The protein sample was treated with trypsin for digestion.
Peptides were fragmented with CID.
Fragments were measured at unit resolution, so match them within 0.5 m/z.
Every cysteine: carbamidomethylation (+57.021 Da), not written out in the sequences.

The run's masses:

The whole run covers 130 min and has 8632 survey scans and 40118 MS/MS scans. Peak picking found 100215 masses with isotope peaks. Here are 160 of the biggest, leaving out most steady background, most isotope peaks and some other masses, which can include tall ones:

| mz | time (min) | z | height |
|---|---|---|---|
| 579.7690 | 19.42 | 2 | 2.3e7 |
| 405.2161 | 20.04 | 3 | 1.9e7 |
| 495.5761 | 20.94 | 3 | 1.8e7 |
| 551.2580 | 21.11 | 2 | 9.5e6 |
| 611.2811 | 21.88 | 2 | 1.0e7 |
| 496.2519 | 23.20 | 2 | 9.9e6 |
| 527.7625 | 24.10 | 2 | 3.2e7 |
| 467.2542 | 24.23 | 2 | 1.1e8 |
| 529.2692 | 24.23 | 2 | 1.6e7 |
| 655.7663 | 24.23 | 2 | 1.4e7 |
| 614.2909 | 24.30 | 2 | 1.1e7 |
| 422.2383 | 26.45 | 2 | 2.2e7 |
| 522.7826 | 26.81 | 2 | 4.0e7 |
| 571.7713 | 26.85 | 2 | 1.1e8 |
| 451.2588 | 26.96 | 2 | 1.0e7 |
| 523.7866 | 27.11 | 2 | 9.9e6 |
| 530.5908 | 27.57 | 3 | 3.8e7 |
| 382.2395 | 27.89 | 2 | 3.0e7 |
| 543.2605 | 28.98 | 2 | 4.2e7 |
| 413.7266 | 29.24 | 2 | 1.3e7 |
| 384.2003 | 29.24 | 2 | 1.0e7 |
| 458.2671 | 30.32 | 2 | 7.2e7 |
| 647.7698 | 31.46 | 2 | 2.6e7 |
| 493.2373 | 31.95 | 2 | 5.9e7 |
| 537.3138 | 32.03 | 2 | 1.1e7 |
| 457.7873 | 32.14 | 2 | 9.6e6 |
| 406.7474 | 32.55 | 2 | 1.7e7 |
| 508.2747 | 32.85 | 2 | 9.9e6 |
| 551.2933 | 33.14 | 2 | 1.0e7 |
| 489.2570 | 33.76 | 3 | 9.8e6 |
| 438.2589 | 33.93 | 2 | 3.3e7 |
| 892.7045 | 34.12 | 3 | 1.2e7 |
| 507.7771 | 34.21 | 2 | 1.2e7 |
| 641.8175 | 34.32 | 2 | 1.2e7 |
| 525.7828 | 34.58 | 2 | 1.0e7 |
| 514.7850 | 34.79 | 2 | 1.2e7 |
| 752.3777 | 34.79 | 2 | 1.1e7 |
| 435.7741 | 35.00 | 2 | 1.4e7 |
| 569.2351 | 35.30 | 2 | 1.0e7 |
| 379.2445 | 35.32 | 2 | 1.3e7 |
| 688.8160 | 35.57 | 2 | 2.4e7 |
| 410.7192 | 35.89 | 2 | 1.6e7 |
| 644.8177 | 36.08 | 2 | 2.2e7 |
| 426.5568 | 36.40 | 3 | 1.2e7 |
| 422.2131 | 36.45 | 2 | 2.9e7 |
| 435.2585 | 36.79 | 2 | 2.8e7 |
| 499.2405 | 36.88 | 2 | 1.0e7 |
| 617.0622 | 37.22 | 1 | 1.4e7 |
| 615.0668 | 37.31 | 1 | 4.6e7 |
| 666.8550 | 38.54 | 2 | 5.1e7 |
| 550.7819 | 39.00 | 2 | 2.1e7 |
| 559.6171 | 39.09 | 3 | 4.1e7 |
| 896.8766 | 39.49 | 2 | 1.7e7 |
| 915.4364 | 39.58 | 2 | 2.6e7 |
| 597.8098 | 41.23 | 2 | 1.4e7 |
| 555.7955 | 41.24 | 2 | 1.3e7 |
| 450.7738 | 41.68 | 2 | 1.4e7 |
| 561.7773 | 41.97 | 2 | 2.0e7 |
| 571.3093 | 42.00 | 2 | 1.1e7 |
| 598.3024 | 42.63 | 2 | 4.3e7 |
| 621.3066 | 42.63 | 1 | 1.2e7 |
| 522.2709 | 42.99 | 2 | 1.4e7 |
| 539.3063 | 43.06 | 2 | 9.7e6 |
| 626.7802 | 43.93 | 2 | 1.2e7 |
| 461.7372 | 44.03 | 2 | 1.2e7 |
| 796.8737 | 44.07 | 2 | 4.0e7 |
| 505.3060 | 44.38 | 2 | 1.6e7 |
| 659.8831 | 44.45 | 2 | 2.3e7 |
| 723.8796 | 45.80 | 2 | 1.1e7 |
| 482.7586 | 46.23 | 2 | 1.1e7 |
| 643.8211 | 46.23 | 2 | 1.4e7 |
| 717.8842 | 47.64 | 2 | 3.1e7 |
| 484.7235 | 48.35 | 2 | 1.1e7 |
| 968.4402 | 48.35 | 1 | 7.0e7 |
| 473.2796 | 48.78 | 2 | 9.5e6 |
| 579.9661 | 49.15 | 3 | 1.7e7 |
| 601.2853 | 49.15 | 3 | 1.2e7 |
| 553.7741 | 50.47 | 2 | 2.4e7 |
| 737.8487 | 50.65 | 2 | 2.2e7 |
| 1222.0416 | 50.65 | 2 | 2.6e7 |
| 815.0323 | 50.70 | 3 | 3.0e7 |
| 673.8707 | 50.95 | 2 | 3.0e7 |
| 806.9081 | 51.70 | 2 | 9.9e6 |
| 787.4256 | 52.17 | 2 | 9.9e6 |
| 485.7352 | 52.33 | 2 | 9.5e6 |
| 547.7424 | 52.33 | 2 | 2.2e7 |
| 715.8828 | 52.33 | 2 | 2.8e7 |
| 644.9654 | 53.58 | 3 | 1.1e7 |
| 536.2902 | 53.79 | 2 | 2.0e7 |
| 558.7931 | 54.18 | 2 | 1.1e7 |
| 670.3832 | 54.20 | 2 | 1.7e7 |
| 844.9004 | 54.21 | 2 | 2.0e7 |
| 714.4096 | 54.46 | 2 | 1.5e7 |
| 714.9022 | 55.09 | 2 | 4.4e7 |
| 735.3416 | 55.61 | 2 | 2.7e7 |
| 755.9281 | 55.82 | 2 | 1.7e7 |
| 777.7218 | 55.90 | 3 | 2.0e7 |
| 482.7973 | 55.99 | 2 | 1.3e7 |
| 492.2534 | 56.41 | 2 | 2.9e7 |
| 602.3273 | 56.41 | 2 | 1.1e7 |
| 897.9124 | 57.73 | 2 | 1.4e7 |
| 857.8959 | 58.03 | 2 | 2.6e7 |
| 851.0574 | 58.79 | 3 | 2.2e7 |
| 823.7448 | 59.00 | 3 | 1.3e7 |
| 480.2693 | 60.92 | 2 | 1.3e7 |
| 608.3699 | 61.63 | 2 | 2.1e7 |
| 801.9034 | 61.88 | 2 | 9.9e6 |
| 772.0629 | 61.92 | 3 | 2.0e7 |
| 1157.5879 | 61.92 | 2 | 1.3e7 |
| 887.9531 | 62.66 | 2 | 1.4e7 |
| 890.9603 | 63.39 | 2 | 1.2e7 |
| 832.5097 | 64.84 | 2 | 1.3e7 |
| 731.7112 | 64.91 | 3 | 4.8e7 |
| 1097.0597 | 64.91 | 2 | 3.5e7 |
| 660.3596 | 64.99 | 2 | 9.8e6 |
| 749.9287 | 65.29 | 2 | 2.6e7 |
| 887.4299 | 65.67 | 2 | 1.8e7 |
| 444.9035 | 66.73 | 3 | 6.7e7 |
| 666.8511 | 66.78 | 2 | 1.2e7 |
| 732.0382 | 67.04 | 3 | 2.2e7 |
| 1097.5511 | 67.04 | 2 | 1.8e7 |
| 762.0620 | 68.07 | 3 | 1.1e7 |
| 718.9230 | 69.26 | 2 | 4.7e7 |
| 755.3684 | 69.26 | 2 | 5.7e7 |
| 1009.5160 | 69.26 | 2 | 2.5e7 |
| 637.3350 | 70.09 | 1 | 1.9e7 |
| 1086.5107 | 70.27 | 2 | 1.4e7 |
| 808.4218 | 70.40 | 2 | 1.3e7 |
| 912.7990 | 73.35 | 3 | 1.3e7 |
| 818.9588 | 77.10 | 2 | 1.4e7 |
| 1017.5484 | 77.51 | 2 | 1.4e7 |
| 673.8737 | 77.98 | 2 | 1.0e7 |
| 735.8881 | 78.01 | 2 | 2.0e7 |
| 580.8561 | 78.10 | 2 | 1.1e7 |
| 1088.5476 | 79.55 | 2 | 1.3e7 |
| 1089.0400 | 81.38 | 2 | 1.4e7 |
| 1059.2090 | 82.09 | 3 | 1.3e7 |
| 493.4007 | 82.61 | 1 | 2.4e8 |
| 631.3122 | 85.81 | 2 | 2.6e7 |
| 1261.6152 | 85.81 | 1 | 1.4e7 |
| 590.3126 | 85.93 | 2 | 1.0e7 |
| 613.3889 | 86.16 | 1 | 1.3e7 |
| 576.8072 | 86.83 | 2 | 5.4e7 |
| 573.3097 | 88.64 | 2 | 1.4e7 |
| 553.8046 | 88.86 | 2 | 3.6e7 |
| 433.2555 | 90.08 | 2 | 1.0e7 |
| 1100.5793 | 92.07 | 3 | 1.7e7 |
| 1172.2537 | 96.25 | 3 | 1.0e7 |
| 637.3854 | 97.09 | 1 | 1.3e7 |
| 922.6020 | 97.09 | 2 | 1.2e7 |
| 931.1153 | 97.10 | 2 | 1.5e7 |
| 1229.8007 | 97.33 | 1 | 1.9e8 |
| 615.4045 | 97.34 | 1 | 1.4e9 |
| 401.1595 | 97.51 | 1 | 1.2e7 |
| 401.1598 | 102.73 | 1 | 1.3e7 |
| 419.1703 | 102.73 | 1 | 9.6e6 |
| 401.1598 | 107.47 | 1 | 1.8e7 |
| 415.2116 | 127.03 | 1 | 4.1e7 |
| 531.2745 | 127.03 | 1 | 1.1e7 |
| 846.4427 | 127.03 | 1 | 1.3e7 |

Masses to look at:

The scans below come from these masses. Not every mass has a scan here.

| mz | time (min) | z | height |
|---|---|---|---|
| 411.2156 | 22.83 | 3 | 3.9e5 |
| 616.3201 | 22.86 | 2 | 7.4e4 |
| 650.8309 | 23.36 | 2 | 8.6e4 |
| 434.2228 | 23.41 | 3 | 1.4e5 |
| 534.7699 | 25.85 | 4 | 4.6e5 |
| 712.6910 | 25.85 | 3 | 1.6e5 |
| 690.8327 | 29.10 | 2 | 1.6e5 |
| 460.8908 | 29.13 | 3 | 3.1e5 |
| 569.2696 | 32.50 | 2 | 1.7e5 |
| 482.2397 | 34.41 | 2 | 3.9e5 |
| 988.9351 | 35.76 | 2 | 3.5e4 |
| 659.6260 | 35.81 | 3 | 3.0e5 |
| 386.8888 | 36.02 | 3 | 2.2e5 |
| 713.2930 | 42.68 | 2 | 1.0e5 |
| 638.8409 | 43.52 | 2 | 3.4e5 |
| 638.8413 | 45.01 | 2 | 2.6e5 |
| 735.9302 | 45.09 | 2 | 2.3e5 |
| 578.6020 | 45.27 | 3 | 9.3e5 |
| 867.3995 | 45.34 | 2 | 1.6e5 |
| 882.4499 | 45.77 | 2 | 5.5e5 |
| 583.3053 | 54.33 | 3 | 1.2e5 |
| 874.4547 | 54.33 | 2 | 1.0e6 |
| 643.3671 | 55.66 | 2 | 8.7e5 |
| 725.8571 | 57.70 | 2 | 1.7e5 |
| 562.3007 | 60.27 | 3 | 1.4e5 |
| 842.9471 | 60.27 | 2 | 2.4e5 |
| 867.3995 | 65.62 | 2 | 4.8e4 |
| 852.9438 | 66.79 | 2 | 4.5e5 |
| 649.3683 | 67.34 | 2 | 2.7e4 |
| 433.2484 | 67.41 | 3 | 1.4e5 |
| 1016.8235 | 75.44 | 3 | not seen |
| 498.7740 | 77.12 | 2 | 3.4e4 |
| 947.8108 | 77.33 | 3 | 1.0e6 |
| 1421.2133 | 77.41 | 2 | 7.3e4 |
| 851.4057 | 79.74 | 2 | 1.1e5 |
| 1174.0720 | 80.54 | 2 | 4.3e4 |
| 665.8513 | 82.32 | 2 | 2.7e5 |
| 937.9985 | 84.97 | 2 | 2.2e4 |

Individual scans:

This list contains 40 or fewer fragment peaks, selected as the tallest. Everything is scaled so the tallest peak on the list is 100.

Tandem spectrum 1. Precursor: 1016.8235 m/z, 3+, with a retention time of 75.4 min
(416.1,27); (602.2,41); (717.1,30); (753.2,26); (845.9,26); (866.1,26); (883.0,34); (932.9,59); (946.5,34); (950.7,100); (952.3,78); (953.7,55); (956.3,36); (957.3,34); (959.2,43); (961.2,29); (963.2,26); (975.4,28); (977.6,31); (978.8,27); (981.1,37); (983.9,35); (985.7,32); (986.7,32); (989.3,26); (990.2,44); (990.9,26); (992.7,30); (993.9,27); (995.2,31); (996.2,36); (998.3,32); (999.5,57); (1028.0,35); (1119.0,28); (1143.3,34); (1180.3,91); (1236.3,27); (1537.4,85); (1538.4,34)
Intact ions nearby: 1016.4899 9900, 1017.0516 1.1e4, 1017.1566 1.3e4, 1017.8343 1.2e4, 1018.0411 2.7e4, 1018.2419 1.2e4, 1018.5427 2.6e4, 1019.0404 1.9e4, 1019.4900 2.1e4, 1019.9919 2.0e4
Fragment annotation: -
Match: not identified

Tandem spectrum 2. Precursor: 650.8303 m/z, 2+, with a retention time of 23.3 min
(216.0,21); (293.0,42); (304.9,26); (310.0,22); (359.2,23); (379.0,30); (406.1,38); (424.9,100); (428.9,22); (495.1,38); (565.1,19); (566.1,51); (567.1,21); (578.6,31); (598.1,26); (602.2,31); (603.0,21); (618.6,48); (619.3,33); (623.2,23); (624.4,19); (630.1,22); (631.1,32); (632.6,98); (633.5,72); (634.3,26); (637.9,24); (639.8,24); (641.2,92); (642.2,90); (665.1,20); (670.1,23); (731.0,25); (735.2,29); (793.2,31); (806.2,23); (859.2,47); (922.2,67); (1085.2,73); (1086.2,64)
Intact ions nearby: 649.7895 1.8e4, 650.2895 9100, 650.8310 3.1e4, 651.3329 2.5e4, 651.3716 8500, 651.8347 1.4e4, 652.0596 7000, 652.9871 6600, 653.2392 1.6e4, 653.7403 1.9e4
Fragment annotation:
* 310.0 = y2 +YK
* 495.1 = y4 +GQ
* 566.1 = y5 +A
* 665.1 = y6 +V
* 793.2 = y7 +Q
* 922.2 = y8 +E
* 1085.2 = y9 +Y
* 216.0 = b2 +SK
* 379.0 = b3 +Y
* 735.2 = b6 +EQV
* 806.2 = b7 +A
* 598.1 = y10-H2O^2
* 567.1 = y5 isotope
Match: SKYEQVAGQYK
Probability correct: 99%

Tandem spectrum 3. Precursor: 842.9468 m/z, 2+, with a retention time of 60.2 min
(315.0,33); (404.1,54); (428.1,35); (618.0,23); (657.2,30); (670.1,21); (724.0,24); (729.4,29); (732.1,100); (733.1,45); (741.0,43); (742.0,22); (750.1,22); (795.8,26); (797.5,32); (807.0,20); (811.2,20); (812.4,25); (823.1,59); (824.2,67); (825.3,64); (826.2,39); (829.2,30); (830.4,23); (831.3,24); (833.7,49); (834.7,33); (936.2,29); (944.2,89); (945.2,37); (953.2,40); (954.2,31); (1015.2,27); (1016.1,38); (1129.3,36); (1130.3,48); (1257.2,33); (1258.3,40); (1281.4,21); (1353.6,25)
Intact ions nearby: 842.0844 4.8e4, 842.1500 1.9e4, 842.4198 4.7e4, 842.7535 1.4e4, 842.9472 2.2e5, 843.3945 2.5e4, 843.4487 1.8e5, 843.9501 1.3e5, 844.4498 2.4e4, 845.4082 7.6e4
Fragment annotation:
* 404.1 = y4
* 618.0 = y6 +TI
* 732.1 = y7 +N
* 944.2 = y9 +VI
* 1015.2 = y10 +A
* 1129.3 = y11 +N
* 1257.2 = y12 +Q
* 750.1 = y14^2 +QI
* 807.0 = y15^2 +D
* 315.0 = b3 +ADQ
* 428.1 = b4 +I
* 670.1 = b6 +QN
* 741.0 = b7 +A
* 953.2 = b9 +VI
* 1281.4 = b12 +NTI
* 1353.6 = y13-NH3
* 724.0 = b7-NH3
* 936.2 = b9-NH3
* 833.7 = prec-H2O^2
* 733.1 = y7 isotope
* 742.0 = b7 isotope
* 945.2 = y9 isotope
* 954.2 = b9 isotope
Match: ADQIQNAVINTIAEGK
Probability correct: 99%

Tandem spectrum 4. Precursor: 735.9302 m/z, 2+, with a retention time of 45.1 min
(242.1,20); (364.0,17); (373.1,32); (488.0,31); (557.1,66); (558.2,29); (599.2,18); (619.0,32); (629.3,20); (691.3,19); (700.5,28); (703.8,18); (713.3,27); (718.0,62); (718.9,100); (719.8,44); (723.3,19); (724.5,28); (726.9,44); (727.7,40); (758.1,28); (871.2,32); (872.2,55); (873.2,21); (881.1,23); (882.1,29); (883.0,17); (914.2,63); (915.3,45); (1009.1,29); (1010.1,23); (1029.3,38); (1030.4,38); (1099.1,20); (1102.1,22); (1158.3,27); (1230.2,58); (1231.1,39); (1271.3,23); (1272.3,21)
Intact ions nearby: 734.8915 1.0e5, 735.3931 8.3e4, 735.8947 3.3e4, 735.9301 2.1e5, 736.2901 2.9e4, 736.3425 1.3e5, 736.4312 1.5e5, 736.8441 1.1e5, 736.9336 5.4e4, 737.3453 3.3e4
Fragment annotation:
* 758.1 = y7
* 914.2 = y9 +GV
* 1029.3 = y10 +N[Deamidated]
* 1158.3 = y11 +E
* 1271.3 = y12 +L
* 700.5 = y13^2 +K
* 557.1 = b5
* 713.3 = b7 +GV
* 691.3 = y13-H2O^2
* 726.9 = prec-H2O^2
* 558.2 = b5 isotope
* 915.3 = y9 isotope
* 1272.3 = y12 isotope
Match: AKLEN[Deamidated]GVLTVNLAK
Probability correct: 65%

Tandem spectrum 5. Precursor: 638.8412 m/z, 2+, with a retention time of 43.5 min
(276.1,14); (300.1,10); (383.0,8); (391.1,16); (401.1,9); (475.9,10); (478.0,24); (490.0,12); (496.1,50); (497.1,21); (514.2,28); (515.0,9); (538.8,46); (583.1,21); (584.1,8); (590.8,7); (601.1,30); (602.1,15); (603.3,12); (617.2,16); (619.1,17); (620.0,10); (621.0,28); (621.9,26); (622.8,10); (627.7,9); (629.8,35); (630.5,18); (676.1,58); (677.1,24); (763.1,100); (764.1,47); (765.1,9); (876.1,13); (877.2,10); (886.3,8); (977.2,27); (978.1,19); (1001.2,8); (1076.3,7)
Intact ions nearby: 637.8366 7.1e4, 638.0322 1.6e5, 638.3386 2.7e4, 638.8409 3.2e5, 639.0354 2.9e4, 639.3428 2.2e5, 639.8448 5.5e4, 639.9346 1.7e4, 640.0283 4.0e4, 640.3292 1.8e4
Fragment annotation:
* 276.1 = y2 +TR
* 391.1 = y3 +D
* 490.0 = y4 +V
* 619.1 = y5 +E
* 676.1 = y6 +G
* 763.1 = y7 +S
* 876.1 = y8 +L
* 977.2 = y9 +T
* 1076.3 = y10 +V
* 538.8 = y10^2
* 300.1 = b3 +SLV
* 401.1 = b4 +T
* 514.2 = b5 +L
* 601.1 = b6 +S
* 886.3 = b9 +GEV
* 1001.2 = b10 +D
* 383.0 = b4-H2O
* 496.1 = b5-H2O
* 583.1 = b6-H2O
* 629.8 = prec-H2O^2
* 497.1 = b5-H2O isotope
* 515.0 = b5 isotope
* 584.1 = b6-H2O isotope
* 602.1 = b6 isotope
* 677.1 = y6 isotope
* 764.1 = y7 isotope
* 978.1 = y9 isotope
Match: SLVTLSGEVDTR
Probability correct: 99%

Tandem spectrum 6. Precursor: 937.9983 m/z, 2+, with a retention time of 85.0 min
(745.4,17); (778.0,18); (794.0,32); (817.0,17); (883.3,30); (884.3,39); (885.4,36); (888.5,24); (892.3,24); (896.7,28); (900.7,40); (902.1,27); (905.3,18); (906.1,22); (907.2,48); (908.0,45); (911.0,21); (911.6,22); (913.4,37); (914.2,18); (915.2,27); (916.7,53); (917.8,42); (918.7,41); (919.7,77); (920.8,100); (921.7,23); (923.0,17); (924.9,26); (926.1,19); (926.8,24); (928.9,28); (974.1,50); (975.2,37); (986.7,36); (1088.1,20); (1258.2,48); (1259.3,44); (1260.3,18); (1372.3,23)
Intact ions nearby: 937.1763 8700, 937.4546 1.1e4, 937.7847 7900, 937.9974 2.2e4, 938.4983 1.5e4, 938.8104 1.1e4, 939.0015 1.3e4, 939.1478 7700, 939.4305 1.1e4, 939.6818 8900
Fragment annotation:
* 745.4 = y7
* 928.9 = prec-H2O^2
Match: ENLFIGNISAAAEVLEGK
Probability correct: 60%

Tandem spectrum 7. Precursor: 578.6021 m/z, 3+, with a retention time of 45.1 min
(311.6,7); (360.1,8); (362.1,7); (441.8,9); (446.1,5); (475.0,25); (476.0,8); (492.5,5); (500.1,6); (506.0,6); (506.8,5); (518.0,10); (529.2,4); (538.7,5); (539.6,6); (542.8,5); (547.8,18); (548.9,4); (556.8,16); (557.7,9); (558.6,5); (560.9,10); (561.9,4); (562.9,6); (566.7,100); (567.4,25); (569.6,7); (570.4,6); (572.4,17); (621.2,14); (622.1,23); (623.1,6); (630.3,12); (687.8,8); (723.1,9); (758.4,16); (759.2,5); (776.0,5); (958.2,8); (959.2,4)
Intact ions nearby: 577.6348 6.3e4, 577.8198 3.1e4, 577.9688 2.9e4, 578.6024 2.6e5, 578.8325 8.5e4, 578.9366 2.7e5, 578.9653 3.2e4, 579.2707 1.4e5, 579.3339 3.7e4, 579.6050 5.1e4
Fragment annotation:
* 360.1 = y3 +ANR
* 475.0 = y4 +D
* 622.1 = y5 +F
* 311.6 = y5^2
* 362.1 = y6^2 +T
* 758.4 = y12^2
* 556.8 = b9^2
* 630.3 = b10^2 +F
* 687.8 = b11^2 +D
* 566.7 = y9-H2O^2
* 547.8 = b9-H2O^2
* 621.2 = b10-H2O^2
* 723.1 = y6 or b12^2
* 572.4 = prec-H2O^3
* 476.0 = y4 isotope
* 623.1 = y5 isotope
Match: AFVEHYYTTFDANR
Probability correct: 90%

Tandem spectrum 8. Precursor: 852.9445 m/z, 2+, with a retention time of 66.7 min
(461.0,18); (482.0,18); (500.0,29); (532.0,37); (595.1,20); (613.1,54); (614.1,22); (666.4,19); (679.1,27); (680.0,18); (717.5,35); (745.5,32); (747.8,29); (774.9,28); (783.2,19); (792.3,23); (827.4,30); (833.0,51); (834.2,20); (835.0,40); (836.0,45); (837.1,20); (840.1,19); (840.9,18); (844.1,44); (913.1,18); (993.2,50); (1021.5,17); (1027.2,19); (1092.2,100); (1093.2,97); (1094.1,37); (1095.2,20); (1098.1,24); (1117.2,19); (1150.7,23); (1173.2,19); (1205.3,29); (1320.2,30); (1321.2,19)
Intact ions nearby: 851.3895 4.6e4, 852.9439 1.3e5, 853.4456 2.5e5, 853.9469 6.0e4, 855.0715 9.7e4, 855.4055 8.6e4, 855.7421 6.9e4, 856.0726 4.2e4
Fragment annotation:
* 461.0 = y4
* 532.0 = y5 +A
* 679.1 = y6 +F
* 792.3 = y7 +I
* 1092.2 = y10 +N[Deamidated]GQ
* 1205.3 = y11 +I
* 717.5 = y13^2 +LD
* 500.0 = b5
* 613.1 = b6 +I
* 482.0 = b5-H2O
* 595.1 = b6-H2O
* 844.1 = prec-H2O^2
* 614.1 = b6 isotope
Match: SALLDIN[Deamidated]GQIFAEQGK
Probability correct: 90%
Other contenders: SALLDINGQ[Deamidated]IFAEQGK, probability 5%

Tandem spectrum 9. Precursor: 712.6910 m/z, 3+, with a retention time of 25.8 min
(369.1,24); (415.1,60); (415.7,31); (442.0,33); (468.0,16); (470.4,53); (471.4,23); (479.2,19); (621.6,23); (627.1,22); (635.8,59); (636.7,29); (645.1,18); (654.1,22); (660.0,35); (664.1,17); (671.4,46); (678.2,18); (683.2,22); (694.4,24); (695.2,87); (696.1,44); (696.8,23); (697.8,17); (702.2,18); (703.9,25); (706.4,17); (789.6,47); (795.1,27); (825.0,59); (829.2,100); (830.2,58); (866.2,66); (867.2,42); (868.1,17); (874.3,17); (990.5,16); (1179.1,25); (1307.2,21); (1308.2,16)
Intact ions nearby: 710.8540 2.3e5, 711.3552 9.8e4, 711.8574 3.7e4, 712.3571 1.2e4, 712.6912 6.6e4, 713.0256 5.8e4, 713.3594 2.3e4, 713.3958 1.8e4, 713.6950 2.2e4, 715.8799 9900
Fragment annotation:
* 645.1 = y6
* 829.2 = y8 +PS
* 415.1 = y8^2
* 479.2 = y9^2 +Q
* 635.8 = y12^2 +PSE
* 671.4 = y13^2 +A
* 825.0 = y16^2 +AHV
* 874.3 = y17^2 +V
* 621.6 = y18^3 +D
* 660.0 = y19^3 +D
* 795.1 = b8
* 866.2 = b9 +A
* 1307.2 = b13
* 654.1 = b13^2
* 664.1 = b20^3
* 789.6 = b16^2 or y15^2
* 830.2 = y8 isotope
* 867.2 = b9 isotope
* 1308.2 = b13 isotope
Match: SADDVAHVAPSEQPSSKPSVK
Probability correct: 90%

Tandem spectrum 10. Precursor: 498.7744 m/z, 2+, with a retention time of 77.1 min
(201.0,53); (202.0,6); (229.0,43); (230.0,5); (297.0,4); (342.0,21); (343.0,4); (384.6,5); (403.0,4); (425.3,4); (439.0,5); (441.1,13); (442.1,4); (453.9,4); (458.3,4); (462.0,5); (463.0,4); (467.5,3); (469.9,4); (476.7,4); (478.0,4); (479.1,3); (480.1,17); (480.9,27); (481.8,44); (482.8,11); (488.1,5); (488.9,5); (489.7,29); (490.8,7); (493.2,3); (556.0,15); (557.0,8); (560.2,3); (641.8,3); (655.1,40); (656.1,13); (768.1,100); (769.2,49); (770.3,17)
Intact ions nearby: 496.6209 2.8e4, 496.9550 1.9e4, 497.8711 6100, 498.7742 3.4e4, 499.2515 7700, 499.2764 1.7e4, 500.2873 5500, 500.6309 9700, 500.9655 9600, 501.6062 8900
Fragment annotation:
* 655.1 = y5
* 768.1 = y6 +L
* 384.6 = y6^2
* 229.0 = b2 +DI
* 342.0 = b3 +L
* 201.0 = a2
* 441.1 = y3 or b4
* 556.0 = y4 or b5
* 489.7 = prec-H2O^2
* 656.1 = y5 isotope
* 769.2 = y6 isotope
Match: DILVDFFK
Probability correct: 85%

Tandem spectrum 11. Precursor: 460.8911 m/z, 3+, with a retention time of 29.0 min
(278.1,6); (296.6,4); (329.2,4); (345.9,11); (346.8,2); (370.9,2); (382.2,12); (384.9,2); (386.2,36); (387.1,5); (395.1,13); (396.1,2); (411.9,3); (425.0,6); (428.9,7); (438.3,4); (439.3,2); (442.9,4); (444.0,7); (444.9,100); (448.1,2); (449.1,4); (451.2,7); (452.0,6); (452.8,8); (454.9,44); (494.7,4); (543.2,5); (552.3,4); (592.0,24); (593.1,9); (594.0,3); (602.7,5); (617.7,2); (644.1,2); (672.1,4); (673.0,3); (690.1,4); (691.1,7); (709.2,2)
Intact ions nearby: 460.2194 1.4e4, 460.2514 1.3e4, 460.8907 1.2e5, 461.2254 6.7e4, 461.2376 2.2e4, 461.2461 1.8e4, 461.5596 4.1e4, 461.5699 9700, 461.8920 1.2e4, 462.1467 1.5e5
Fragment annotation:
* 278.1 = y2 +MK
* 592.0 = y5 +QAD
* 691.1 = y6 +V
* 690.1 = b6
* 395.1 = b7^2 +V
* 386.2 = b7-H2O^2
* 345.9 = b6^2 or y6^2
* 454.9 = prec-H2O^3
* 593.1 = y5 isotope
Match: RFSDPSVQADMK
Probability correct: 95%

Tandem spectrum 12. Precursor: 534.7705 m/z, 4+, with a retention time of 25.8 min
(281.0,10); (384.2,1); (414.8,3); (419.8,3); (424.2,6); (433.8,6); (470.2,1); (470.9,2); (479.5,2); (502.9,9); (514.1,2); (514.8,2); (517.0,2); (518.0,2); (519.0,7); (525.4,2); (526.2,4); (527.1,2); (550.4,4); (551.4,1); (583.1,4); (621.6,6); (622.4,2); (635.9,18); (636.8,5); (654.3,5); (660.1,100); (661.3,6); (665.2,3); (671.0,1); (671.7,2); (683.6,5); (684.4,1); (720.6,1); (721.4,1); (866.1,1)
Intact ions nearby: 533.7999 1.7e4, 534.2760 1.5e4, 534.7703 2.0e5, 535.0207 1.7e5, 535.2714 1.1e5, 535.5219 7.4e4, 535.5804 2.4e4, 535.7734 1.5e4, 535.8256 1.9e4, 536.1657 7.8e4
Fragment annotation:
* 635.9 = y12^2
* 660.1 = y19^3
* 433.8 = b9^2
Match: SADDVAHVAPSEQPSSKPSVK
Probability correct: 99%

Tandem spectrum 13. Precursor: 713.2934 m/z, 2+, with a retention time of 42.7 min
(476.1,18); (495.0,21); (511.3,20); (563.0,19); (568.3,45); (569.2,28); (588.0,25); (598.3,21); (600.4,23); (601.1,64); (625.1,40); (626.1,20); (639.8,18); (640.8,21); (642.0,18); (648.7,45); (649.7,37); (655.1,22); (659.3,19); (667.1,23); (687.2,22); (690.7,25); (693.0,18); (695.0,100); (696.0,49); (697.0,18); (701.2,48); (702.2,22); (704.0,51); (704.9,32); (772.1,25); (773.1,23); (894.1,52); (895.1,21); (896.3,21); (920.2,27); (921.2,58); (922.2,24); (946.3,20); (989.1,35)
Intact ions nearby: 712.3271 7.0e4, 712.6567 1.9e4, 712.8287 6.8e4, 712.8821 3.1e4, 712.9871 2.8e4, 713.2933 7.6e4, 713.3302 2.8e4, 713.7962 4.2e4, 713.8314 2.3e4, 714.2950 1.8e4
Fragment annotation:
* 511.3 = y5
* 568.3 = y6 +G
* 625.1 = y7 +G
* 772.1 = y8 +F
* 989.1 = y10 +GC
* 495.0 = y10^2
* 648.7 = y12^2 +CF
* 476.1 = b4-H2O
* 704.0 = prec-H2O^2
Match: [Acetyl]-SCFGCFGGGAAHR
Probability correct: 99%

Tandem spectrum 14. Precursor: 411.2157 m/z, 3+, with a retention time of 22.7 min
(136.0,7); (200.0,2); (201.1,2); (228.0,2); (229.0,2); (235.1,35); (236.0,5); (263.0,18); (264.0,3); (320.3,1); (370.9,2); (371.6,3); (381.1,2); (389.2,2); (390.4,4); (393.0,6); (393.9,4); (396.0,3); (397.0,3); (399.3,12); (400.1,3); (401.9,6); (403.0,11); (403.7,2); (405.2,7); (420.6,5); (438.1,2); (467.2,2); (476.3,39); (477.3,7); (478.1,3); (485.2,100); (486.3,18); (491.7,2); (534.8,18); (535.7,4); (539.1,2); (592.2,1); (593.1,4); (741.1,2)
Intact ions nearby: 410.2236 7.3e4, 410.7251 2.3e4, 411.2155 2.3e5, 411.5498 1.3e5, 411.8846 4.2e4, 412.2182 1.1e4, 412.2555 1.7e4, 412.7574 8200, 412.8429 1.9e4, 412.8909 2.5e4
Fragment annotation:
* 438.1 = y4
* 485.2 = y9^2
* 534.8 = y10^2 +V
* 263.0 = b2 +YV
* 476.3 = y9-H2O^2
* 235.1 = a2
Match: YVEVTTTGPHK
Probability correct: 99%

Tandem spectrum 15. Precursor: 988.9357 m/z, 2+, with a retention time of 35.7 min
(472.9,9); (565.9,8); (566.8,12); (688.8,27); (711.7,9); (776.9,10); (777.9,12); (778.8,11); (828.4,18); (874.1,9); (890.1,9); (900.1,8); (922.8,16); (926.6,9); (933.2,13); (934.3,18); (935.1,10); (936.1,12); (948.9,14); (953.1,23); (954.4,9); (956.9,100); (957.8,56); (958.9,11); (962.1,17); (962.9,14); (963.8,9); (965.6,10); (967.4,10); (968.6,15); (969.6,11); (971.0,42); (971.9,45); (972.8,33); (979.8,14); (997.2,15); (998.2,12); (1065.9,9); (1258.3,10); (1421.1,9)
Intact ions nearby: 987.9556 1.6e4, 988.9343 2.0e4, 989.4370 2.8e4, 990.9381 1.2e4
Fragment annotation:
* 828.4 = y15^2
* 979.8 = prec-H2O^2
Match: GTYSFYCTPHQGAGM[Oxidation]VGK
Probability correct: 90%

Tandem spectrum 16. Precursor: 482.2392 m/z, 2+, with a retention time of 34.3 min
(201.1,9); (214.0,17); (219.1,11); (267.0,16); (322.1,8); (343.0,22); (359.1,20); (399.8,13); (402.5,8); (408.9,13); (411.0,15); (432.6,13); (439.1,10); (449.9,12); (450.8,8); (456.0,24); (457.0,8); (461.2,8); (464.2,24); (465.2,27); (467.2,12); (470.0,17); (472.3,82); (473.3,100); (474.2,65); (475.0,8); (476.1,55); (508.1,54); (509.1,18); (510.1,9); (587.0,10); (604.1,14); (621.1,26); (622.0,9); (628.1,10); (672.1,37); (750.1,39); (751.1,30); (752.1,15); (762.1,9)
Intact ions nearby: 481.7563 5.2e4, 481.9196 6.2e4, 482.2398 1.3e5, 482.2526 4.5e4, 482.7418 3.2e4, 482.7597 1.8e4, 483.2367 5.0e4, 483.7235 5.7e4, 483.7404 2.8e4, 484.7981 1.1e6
Fragment annotation:
* 322.1 = y2 +M[Oxidation]R
* 508.1 = y3 +W
* 621.1 = y4 +I
* 750.1 = y5 +E
* 432.6 = y6^2 +N
* 214.0 = b2 +VN
* 343.0 = b3 +E
* 456.0 = b4 +I
* 604.1 = y4-NH3
* 439.1 = b4-NH3
* 473.3 = prec-H2O^2
* 457.0 = b4 isotope
* 509.1 = y3 isotope
* 622.0 = y4 isotope
Match: VNEIWM[Oxidation]R
Probability correct: 98%

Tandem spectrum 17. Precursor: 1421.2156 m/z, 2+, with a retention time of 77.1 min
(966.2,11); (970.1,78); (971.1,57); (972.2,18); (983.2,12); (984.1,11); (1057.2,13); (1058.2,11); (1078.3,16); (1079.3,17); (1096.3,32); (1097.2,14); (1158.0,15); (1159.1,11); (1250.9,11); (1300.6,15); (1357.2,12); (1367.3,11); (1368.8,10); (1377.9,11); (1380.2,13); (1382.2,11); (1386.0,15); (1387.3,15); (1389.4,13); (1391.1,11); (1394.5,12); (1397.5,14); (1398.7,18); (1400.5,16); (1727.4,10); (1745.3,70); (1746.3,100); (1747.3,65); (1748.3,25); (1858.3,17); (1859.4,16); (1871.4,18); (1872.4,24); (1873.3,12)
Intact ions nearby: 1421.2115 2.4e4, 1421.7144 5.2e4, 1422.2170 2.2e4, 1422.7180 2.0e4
Fragment annotation:
* 1746.3 = y16
* 1300.6 = y24^2
* 1747.3 = y16 isotope
Match: IQTPTDDIVIPYDVLTSPPDDAAQTR
Probability correct: 60%

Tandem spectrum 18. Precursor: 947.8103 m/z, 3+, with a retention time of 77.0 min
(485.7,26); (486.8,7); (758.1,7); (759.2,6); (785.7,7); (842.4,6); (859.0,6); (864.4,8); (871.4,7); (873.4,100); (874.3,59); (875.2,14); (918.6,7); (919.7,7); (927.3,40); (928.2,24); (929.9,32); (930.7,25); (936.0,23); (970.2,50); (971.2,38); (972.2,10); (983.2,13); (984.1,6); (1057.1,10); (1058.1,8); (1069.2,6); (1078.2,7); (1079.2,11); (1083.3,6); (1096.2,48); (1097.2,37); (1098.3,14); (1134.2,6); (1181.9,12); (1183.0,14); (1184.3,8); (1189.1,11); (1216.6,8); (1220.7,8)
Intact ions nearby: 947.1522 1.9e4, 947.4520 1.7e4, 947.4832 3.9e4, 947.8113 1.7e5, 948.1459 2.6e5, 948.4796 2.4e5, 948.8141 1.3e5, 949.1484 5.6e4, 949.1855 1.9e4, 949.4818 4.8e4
Fragment annotation:
* 970.2 = y9
* 485.7 = y9^2
* 1057.1 = y10 +S
* 929.9 = y17^2
* 983.2 = b9
* 1096.2 = b10 +I
* 785.7 = b14^2
* 842.4 = b15^2 +L
* 936.0 = b17^2 +TS
* 1184.3 = b22^2
* 758.1 = y7-H2O
* 864.4 = y16-H2O^2
* 1079.2 = b10-NH3
* 927.3 = b17-H2O^2
* 873.4 = y16^2 or y8
* 971.2 = y9 isotope
* 984.1 = b9 isotope
* 1058.1 = y10 isotope
* 1097.2 = b10 isotope
Match: IQTPTDDIVIPYDVLTSPPDDAAQTR
Probability correct: 60%

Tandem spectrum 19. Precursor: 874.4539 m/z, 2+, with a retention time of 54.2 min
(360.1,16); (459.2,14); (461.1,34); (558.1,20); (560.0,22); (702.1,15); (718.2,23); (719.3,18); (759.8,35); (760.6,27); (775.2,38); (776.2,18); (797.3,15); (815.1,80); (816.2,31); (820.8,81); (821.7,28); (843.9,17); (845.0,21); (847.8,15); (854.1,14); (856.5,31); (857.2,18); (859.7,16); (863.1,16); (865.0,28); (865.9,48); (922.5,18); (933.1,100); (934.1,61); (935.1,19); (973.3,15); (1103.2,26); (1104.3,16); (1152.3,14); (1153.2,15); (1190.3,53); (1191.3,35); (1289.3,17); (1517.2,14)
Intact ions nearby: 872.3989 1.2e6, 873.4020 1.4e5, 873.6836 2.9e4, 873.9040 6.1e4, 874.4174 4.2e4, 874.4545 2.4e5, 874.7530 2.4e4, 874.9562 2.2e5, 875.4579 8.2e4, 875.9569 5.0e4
Fragment annotation:
* 360.1 = y4
* 461.1 = y5 +T
* 560.0 = y6 +V
* 718.2 = y8 +GT
* 775.2 = y9 +G
* 933.1 = y11 +GT
* 1103.2 = y13 +GI
* 1190.3 = y14 +S
* 1289.3 = y15 +V
* 459.2 = b4
* 558.1 = b5 +V
* 702.1 = b7 +SG
* 815.1 = b8 +I
* 973.3 = b10 +GT
* 797.3 = b8-H2O
* 854.1 = b9-H2O
* 776.2 = y9 isotope
* 816.2 = b8 isotope
* 934.1 = y11 isotope
* 1104.3 = y13 isotope
* 1191.3 = y14 isotope
Match: VDMLVSGIGTGGTVTGAGR
Probability correct: 99%

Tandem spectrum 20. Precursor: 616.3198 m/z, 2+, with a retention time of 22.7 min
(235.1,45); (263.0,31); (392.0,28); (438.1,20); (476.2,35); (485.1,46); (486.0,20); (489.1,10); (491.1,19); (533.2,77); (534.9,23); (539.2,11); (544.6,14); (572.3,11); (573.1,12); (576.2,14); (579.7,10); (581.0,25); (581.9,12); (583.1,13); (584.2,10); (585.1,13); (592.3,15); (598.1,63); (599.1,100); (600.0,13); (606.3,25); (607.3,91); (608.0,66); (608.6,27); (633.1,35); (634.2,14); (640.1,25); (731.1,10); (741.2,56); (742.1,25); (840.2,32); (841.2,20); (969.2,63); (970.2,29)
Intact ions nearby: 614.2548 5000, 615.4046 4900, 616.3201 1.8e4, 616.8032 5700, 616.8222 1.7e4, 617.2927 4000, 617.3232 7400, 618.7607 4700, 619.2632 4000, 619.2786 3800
Same neutral mass as scan 14, in a different charge state and at about the same time. Recurring here: that scan's b2, y4 and y9^2.
Fragment annotation:
* 438.1 = y4
* 539.2 = y5 +T
* 640.1 = y6 +T
* 741.2 = y7 +T
* 840.2 = y8 +V
* 969.2 = y9 +E
* 485.1 = y9^2
* 263.0 = b2 +YV
* 392.0 = b3 +E
* 491.1 = b4 +V
* 592.3 = b5 +T
* 235.1 = a2
* 607.3 = prec-H2O^2
* 742.1 = y7 isotope
* 841.2 = y8 isotope
* 970.2 = y9 isotope
Match: YVEVTTTGPHK
Probability correct: 99%

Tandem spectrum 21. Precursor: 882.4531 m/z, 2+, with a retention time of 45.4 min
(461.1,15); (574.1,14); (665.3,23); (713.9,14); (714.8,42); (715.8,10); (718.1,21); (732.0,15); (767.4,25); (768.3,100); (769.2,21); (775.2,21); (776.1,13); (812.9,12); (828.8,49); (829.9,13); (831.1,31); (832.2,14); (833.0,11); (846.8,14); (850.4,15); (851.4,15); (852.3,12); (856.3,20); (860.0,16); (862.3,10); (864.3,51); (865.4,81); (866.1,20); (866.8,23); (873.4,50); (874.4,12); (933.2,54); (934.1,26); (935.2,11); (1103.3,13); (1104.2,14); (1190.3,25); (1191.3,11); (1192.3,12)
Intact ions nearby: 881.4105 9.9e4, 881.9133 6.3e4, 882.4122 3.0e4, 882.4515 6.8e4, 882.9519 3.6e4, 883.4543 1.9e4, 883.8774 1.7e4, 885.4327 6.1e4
Against scan 19, this peptide measures about 16.00 Da heavier. Recurring here: that scan's y5, y9, y11 and y14. Moved by the same mass: that scan's b5 to 574.1, b8 to 831.1.
Fragment annotation:
* 461.1 = y5
* 775.2 = y9
* 933.2 = y11 +GT
* 1190.3 = y14 +SGI
* 574.1 = b5
* 831.1 = b8 +SGI
* 718.1 = b7 or y8
* 1103.3 = y13 or b12
* 873.4 = prec-H2O^2
* 776.1 = y9 isotope
* 832.2 = b8 isotope
* 934.1 = y11 isotope
* 1191.3 = y14 isotope
Match: VDM[Oxidation]LVSGIGTGGTVTGAGR
Probability correct: 90%

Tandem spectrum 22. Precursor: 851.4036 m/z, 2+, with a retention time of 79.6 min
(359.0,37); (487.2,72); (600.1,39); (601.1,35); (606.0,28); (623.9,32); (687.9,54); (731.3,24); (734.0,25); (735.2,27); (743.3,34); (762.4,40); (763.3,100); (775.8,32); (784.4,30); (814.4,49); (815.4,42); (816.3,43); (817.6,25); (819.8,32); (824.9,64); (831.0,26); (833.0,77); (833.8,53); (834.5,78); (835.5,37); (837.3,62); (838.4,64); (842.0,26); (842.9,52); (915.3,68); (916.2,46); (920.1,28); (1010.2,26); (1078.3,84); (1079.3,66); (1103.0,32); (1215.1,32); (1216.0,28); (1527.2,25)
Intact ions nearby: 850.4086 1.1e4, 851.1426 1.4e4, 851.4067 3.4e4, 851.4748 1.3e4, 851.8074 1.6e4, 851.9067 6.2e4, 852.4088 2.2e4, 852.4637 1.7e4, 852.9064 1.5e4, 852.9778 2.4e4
Fragment annotation:
* 359.0 = y3 +ALR
* 487.2 = y4 +Q
* 600.1 = y5 +I
* 814.4 = y7 +DV
* 915.3 = y8 +T
* 1078.3 = y9 +Y
* 735.2 = y12^2 +EMM
* 623.9 = b5
* 1215.1 = b10
* 1527.2 = b13 +QAL
* 606.0 = b5-H2O
* 842.0 = prec-H2O^2
* 916.2 = y8 isotope
* 1079.3 = y9 isotope
* 1216.0 = b10 isotope
Match: TMEMMYTDVIQALR
Probability correct: 99%

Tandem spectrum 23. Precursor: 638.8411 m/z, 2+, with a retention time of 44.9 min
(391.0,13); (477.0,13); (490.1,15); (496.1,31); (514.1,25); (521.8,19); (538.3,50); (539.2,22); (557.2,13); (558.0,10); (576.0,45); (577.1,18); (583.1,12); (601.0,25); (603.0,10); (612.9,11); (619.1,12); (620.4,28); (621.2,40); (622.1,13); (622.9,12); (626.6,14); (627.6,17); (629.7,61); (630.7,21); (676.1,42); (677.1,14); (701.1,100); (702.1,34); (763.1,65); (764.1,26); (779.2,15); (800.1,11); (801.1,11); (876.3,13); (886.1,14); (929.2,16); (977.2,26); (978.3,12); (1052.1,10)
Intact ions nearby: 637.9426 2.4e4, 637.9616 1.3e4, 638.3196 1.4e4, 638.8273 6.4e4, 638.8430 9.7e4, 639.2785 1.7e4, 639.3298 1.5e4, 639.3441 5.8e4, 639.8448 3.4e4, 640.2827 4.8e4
Same precursor as scan 5. The peaks in common include that scan's b9, y3, y4, y5, y6, y7, y8 and y9.
Fragment annotation:
* 391.0 = y3 +DTR
* 490.1 = y4 +V
* 619.1 = y5 +E
* 676.1 = y6 +G
* 763.1 = y7 +S
* 876.3 = y8 +L
* 977.2 = y9 +T
* 514.1 = b5
* 886.1 = b9
* 496.1 = b5-H2O
* 583.1 = b6-H2O
* 601.0 = b6 or y5-H2O
* 629.7 = prec-H2O^2
* 677.1 = y6 isotope
* 764.1 = y7 isotope
* 978.3 = y9 isotope
Match: SLVTLSGEVDTR
Probability correct: 99%

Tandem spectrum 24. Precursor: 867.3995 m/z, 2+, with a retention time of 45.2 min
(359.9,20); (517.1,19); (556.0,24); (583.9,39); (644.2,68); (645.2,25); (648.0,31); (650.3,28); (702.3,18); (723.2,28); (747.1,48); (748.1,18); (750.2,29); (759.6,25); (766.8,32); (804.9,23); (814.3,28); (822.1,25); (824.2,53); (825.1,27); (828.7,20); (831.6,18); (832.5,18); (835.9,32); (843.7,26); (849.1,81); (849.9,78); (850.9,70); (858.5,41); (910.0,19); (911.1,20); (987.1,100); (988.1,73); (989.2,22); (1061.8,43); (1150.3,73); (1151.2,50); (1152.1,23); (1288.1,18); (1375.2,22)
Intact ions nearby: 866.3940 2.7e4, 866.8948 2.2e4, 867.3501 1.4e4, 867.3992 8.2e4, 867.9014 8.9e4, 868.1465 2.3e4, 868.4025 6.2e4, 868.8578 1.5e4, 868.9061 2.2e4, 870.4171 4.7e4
Fragment annotation:
* 359.9 = y3 +ANR
* 723.2 = y6 +TFD
* 824.2 = y7 +T
* 987.1 = y8 +Y
* 1150.3 = y9 +Y
* 644.2 = y10^2 +H
* 831.6 = y13^2 +FVE
* 583.9 = b5
* 747.1 = b6 +Y
* 910.0 = b7 +Y
* 556.0 = a5
* 858.5 = prec-H2O^2
* 748.1 = b6 isotope
* 825.1 = y7 isotope
* 988.1 = y8 isotope
* 1151.2 = y9 isotope
Match: AFVEHYYTTFDANR
Probability correct: 99%

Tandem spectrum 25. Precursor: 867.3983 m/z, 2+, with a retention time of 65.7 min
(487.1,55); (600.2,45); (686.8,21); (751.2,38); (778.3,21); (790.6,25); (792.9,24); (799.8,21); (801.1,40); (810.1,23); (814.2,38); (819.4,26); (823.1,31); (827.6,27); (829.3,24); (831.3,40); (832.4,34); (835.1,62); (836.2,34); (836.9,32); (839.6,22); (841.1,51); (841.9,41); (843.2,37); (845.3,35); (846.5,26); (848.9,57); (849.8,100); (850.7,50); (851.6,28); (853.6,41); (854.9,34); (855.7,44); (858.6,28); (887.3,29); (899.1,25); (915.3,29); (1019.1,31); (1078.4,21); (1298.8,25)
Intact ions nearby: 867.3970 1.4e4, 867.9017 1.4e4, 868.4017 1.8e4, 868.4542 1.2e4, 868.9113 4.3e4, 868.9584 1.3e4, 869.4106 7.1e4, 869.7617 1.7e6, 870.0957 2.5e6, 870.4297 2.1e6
Against scan 22, this peptide measures about 31.99 Da heavier. Recurring here: scan 22's y4, y5, y7, y8 and y9. Moved by the same mass, divided by the ion's charge: scan 22's y12^2 to 751.2.
Fragment annotation:
* 487.1 = y4
* 600.2 = y5 +I
* 814.2 = y7 +DV
* 915.3 = y8 +T
* 1078.4 = y9 +Y
* 686.8 = y11^2 +M[Oxidation]M[Oxidation]
* 751.2 = y12^2 +E
* 819.4 = b6
* 801.1 = b6-H2O
Match: TMEM[Oxidation]M[Oxidation]YTDVIQALR
Probability correct: 98%

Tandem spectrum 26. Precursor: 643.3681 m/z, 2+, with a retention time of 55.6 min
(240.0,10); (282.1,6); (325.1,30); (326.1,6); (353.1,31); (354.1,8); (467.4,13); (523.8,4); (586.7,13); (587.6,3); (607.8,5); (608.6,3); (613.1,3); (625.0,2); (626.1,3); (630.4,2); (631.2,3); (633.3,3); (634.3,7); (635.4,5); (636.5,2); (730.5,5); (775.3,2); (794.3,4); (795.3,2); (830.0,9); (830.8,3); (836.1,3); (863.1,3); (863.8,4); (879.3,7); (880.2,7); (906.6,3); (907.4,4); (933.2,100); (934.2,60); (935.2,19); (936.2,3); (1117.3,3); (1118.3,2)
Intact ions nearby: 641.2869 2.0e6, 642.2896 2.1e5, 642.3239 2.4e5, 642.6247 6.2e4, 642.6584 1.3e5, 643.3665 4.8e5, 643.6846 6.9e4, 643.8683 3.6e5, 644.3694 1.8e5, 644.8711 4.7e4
Fragment annotation:
* 933.2 = y8
* 467.4 = y8^2
* 523.8 = y9^2 +I
* 607.8 = y11^2 +PA
* 240.0 = b3 +APA
* 353.1 = b4 +I
* 325.1 = a4
* 634.3 = prec-H2O^2
* 354.1 = b4 isotope
* 934.2 = y8 isotope
Match: APAIPASLNLYR
Probability correct: 99%

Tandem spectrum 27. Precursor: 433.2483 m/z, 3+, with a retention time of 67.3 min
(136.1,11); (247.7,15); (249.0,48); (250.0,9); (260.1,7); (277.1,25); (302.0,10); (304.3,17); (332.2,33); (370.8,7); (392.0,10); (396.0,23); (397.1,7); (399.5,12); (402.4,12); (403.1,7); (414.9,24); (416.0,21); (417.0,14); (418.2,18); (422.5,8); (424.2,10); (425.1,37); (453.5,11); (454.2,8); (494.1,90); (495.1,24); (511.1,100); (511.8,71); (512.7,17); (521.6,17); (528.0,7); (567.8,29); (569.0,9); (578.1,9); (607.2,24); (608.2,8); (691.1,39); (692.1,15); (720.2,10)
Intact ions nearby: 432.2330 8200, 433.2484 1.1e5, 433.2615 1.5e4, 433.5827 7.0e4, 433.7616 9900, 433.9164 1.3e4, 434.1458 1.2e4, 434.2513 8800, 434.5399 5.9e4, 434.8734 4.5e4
Fragment annotation:
* 260.1 = y2 +IK
* 494.1 = y4 +PH
* 247.7 = y4^2
* 607.2 = y5 +L
* 304.3 = y5^2
* 720.2 = y6 +I
* 453.5 = y7^2 +W
* 511.1 = y8^2 +D
* 567.8 = y9^2 +L
* 277.1 = b2 +YL
* 392.0 = b3 +D
* 578.1 = b4 +W
* 691.1 = b5 +I
* 402.4 = b6^2 +L
* 249.0 = a2
* 495.1 = y4 isotope
* 608.2 = y5 isotope
* 692.1 = b5 isotope
Match: YLDWILPHIK
Probability correct: 99%

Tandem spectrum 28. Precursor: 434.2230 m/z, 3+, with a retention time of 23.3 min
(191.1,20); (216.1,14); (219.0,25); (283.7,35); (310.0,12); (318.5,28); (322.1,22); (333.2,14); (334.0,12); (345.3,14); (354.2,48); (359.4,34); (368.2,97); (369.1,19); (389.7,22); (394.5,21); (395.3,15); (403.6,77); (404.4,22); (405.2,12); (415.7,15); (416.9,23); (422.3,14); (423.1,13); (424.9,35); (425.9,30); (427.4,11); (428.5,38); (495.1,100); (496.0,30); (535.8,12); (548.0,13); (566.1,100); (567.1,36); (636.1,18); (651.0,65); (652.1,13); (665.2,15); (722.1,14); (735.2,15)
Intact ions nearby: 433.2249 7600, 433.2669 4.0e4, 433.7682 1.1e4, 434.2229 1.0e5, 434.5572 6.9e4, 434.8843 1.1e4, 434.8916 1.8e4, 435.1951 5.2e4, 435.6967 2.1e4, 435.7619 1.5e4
The same neutral mass as scan 2, in a different charge state and at about the same time. The peaks in common include scan 2's b2, b6, y2, y4, y5 and y6.
Fragment annotation:
* 310.0 = y2 +YK
* 495.1 = y4 +GQ
* 566.1 = y5 +A
* 283.7 = y5^2
* 665.2 = y6 +V
* 333.2 = y6^2
* 216.1 = b2 +SK
* 636.1 = b5 +YEQ
* 318.5 = b5^2
* 735.2 = b6 +V
* 368.2 = b6^2
* 403.6 = b7^2 +A
* 428.5 = prec-H2O^3
* 496.0 = y4 isotope
* 567.1 = y5 isotope
Match: SKYEQVAGQYK
Probability correct: 99%

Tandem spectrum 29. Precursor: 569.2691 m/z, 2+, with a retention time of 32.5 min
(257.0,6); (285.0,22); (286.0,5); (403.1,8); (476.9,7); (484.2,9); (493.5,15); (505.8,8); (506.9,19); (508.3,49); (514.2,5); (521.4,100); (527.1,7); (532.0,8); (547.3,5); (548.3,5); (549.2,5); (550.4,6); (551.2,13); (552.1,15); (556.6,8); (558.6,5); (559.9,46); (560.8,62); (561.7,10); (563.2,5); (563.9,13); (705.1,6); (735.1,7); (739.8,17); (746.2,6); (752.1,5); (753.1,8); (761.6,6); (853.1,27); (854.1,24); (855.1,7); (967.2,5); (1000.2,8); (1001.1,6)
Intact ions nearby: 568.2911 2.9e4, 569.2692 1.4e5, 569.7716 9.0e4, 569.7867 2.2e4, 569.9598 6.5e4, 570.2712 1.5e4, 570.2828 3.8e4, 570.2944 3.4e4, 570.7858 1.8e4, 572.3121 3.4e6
Fragment annotation:
* 403.1 = y3 +LDR
* 752.1 = y6 +AYD
* 853.1 = y7 +T
* 1000.2 = y8 +F
* 285.0 = b2 +HF
* 257.0 = a2
* 559.9 = prec-H2O^2
* 1001.1 = y8 isotope
Match: HFTAYDLDR
Probability correct: 35%

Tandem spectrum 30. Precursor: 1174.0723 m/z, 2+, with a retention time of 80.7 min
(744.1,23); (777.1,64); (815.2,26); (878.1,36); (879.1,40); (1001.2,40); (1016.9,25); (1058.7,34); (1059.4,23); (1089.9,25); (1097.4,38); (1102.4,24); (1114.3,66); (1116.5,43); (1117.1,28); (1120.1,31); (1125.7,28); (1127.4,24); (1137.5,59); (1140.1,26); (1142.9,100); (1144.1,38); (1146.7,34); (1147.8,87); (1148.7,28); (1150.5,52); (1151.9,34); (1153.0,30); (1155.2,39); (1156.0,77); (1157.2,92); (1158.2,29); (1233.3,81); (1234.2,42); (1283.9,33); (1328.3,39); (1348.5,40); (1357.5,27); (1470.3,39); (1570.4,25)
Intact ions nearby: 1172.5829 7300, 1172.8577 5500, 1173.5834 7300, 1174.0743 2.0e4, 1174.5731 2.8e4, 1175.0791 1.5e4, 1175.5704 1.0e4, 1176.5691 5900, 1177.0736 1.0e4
Fragment annotation:
* 777.1 = y7
* 878.1 = y8 +T
* 1233.3 = y11 +NQL
* 744.1 = b7
* 815.2 = b8 +A
* 1001.2 = b10 +DA
* 1114.3 = b11 +L
* 1570.4 = b15
* 1102.4 = y10-NH3
* 1234.2 = y11 isotope
Match: VLAMEAEADALNQLTSDELEGK
Probability correct: 90%

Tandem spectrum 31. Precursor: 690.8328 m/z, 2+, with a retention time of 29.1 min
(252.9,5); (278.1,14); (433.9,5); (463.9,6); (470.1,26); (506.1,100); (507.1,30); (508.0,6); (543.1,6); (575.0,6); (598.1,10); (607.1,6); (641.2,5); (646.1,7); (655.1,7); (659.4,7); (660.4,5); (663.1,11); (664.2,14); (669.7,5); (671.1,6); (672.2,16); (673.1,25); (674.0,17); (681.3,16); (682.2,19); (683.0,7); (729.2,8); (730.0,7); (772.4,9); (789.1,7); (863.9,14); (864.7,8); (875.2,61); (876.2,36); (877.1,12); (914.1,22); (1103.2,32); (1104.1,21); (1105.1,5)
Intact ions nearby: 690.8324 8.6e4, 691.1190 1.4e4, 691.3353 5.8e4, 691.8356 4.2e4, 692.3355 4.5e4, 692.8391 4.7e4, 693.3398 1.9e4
Fragment annotation:
* 278.1 = y2 +MK
* 463.9 = y4 +AD
* 875.2 = y8
* 506.1 = b4
* 789.1 = b7 +PSV
* 1103.2 = b10 +QAD
* 672.2 = b6-H2O
* 673.1 = b6-NH3 or y6-H2O
* 507.1 = b4 isotope
* 876.2 = y8 isotope
* 1104.1 = b10 isotope
Match: RFSDPSVQADMK
Probability correct: 90%

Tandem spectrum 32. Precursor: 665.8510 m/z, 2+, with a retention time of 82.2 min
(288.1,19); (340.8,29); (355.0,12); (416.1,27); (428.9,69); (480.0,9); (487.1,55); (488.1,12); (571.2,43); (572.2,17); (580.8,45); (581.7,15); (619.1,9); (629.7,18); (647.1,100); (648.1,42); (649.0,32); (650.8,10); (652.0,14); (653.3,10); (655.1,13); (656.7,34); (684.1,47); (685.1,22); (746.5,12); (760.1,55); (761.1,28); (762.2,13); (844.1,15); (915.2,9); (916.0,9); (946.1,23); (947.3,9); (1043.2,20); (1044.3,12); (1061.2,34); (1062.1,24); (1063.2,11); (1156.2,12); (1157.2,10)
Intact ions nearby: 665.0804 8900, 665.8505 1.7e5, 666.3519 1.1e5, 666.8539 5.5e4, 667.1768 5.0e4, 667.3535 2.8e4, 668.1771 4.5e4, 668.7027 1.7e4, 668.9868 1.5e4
Fragment annotation:
* 288.1 = y2 +LR
* 416.1 = y3 +Q
* 487.1 = y4 +A
* 647.1 = y5 +C
* 760.1 = y6 +L
* 946.1 = y7 +W
* 1061.2 = y8 +D
* 580.8 = y9^2 +V
* 571.2 = b5
* 684.1 = b6 +L
* 844.1 = b7 +C
* 915.2 = b8 +A
* 1043.2 = b9 +Q
* 1156.2 = b10 +L
* 656.7 = prec-H2O^2
* 488.1 = y4 isotope
* 572.2 = b5 isotope
* 648.1 = y5 isotope
* 685.1 = b6 isotope
* 761.1 = y6 isotope
* 947.3 = y7 isotope
* 1044.3 = b9 isotope
* 1062.1 = y8 isotope
* 1157.2 = b10 isotope
Match: GLVDWLCAQLR
Probability correct: 99%

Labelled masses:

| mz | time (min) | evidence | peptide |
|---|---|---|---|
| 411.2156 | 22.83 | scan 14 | YVEVTTTGPHK |
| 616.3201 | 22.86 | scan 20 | YVEVTTTGPHK |
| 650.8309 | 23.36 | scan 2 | SKYEQVAGQYK |
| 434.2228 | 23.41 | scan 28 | SKYEQVAGQYK |
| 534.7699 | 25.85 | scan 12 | SADDVAHVAPSEQPSSKPSVK |
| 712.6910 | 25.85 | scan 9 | SADDVAHVAPSEQPSSKPSVK |
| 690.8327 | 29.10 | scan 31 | RFSDPSVQADMK |
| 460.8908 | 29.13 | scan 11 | RFSDPSVQADMK |
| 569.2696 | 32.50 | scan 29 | HFTAYDLDR (only a guess) |
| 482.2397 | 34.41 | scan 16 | VNEIWM[Oxidation]R |
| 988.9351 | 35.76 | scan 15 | GTYSFYCTPHQGAGM[Oxidation]VGK |
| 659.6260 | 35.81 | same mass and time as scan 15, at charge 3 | GTYSFYCTPHQGAGM[Oxidation]VGK |
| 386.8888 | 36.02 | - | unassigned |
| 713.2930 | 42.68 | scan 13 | [Acetyl]-SCFGCFGGGAAHR |
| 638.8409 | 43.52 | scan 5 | SLVTLSGEVDTR |
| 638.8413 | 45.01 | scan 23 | SLVTLSGEVDTR |
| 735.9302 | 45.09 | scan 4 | AKLEN[Deamidated]GVLTVNLAK (uncertain) |
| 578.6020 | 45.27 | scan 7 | AFVEHYYTTFDANR |
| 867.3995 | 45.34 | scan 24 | AFVEHYYTTFDANR |
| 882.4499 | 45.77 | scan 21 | VDM[Oxidation]LVSGIGTGGTVTGAGR |
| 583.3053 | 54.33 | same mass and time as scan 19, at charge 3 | VDMLVSGIGTGGTVTGAGR |
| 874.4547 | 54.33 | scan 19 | VDMLVSGIGTGGTVTGAGR |
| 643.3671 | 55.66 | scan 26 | APAIPASLNLYR |
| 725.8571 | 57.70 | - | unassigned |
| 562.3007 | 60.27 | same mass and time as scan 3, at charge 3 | ADQIQNAVINTIAEGK |
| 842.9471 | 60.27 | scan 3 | ADQIQNAVINTIAEGK |
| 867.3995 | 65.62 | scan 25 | TMEM[Oxidation]M[Oxidation]YTDVIQALR |
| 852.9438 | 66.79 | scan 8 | SALLDIN[Deamidated]GQIFAEQGK (site uncertain) |
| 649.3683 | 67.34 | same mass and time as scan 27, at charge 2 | YLDWILPHIK |
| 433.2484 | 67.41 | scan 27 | YLDWILPHIK |
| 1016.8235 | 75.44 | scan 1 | unassigned |
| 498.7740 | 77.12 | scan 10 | DILVDFFK |
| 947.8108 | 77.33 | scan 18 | IQTPTDDIVIPYDVLTSPPDDAAQTR (uncertain) |
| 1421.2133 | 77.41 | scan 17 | IQTPTDDIVIPYDVLTSPPDDAAQTR (uncertain) |
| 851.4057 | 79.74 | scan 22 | TMEMMYTDVIQALR |
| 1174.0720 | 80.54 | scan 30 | VLAMEAEADALNQLTSDELEGK |
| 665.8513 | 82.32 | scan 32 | GLVDWLCAQLR |
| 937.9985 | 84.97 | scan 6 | ENLFIGNISAAAEVLEGK (uncertain) |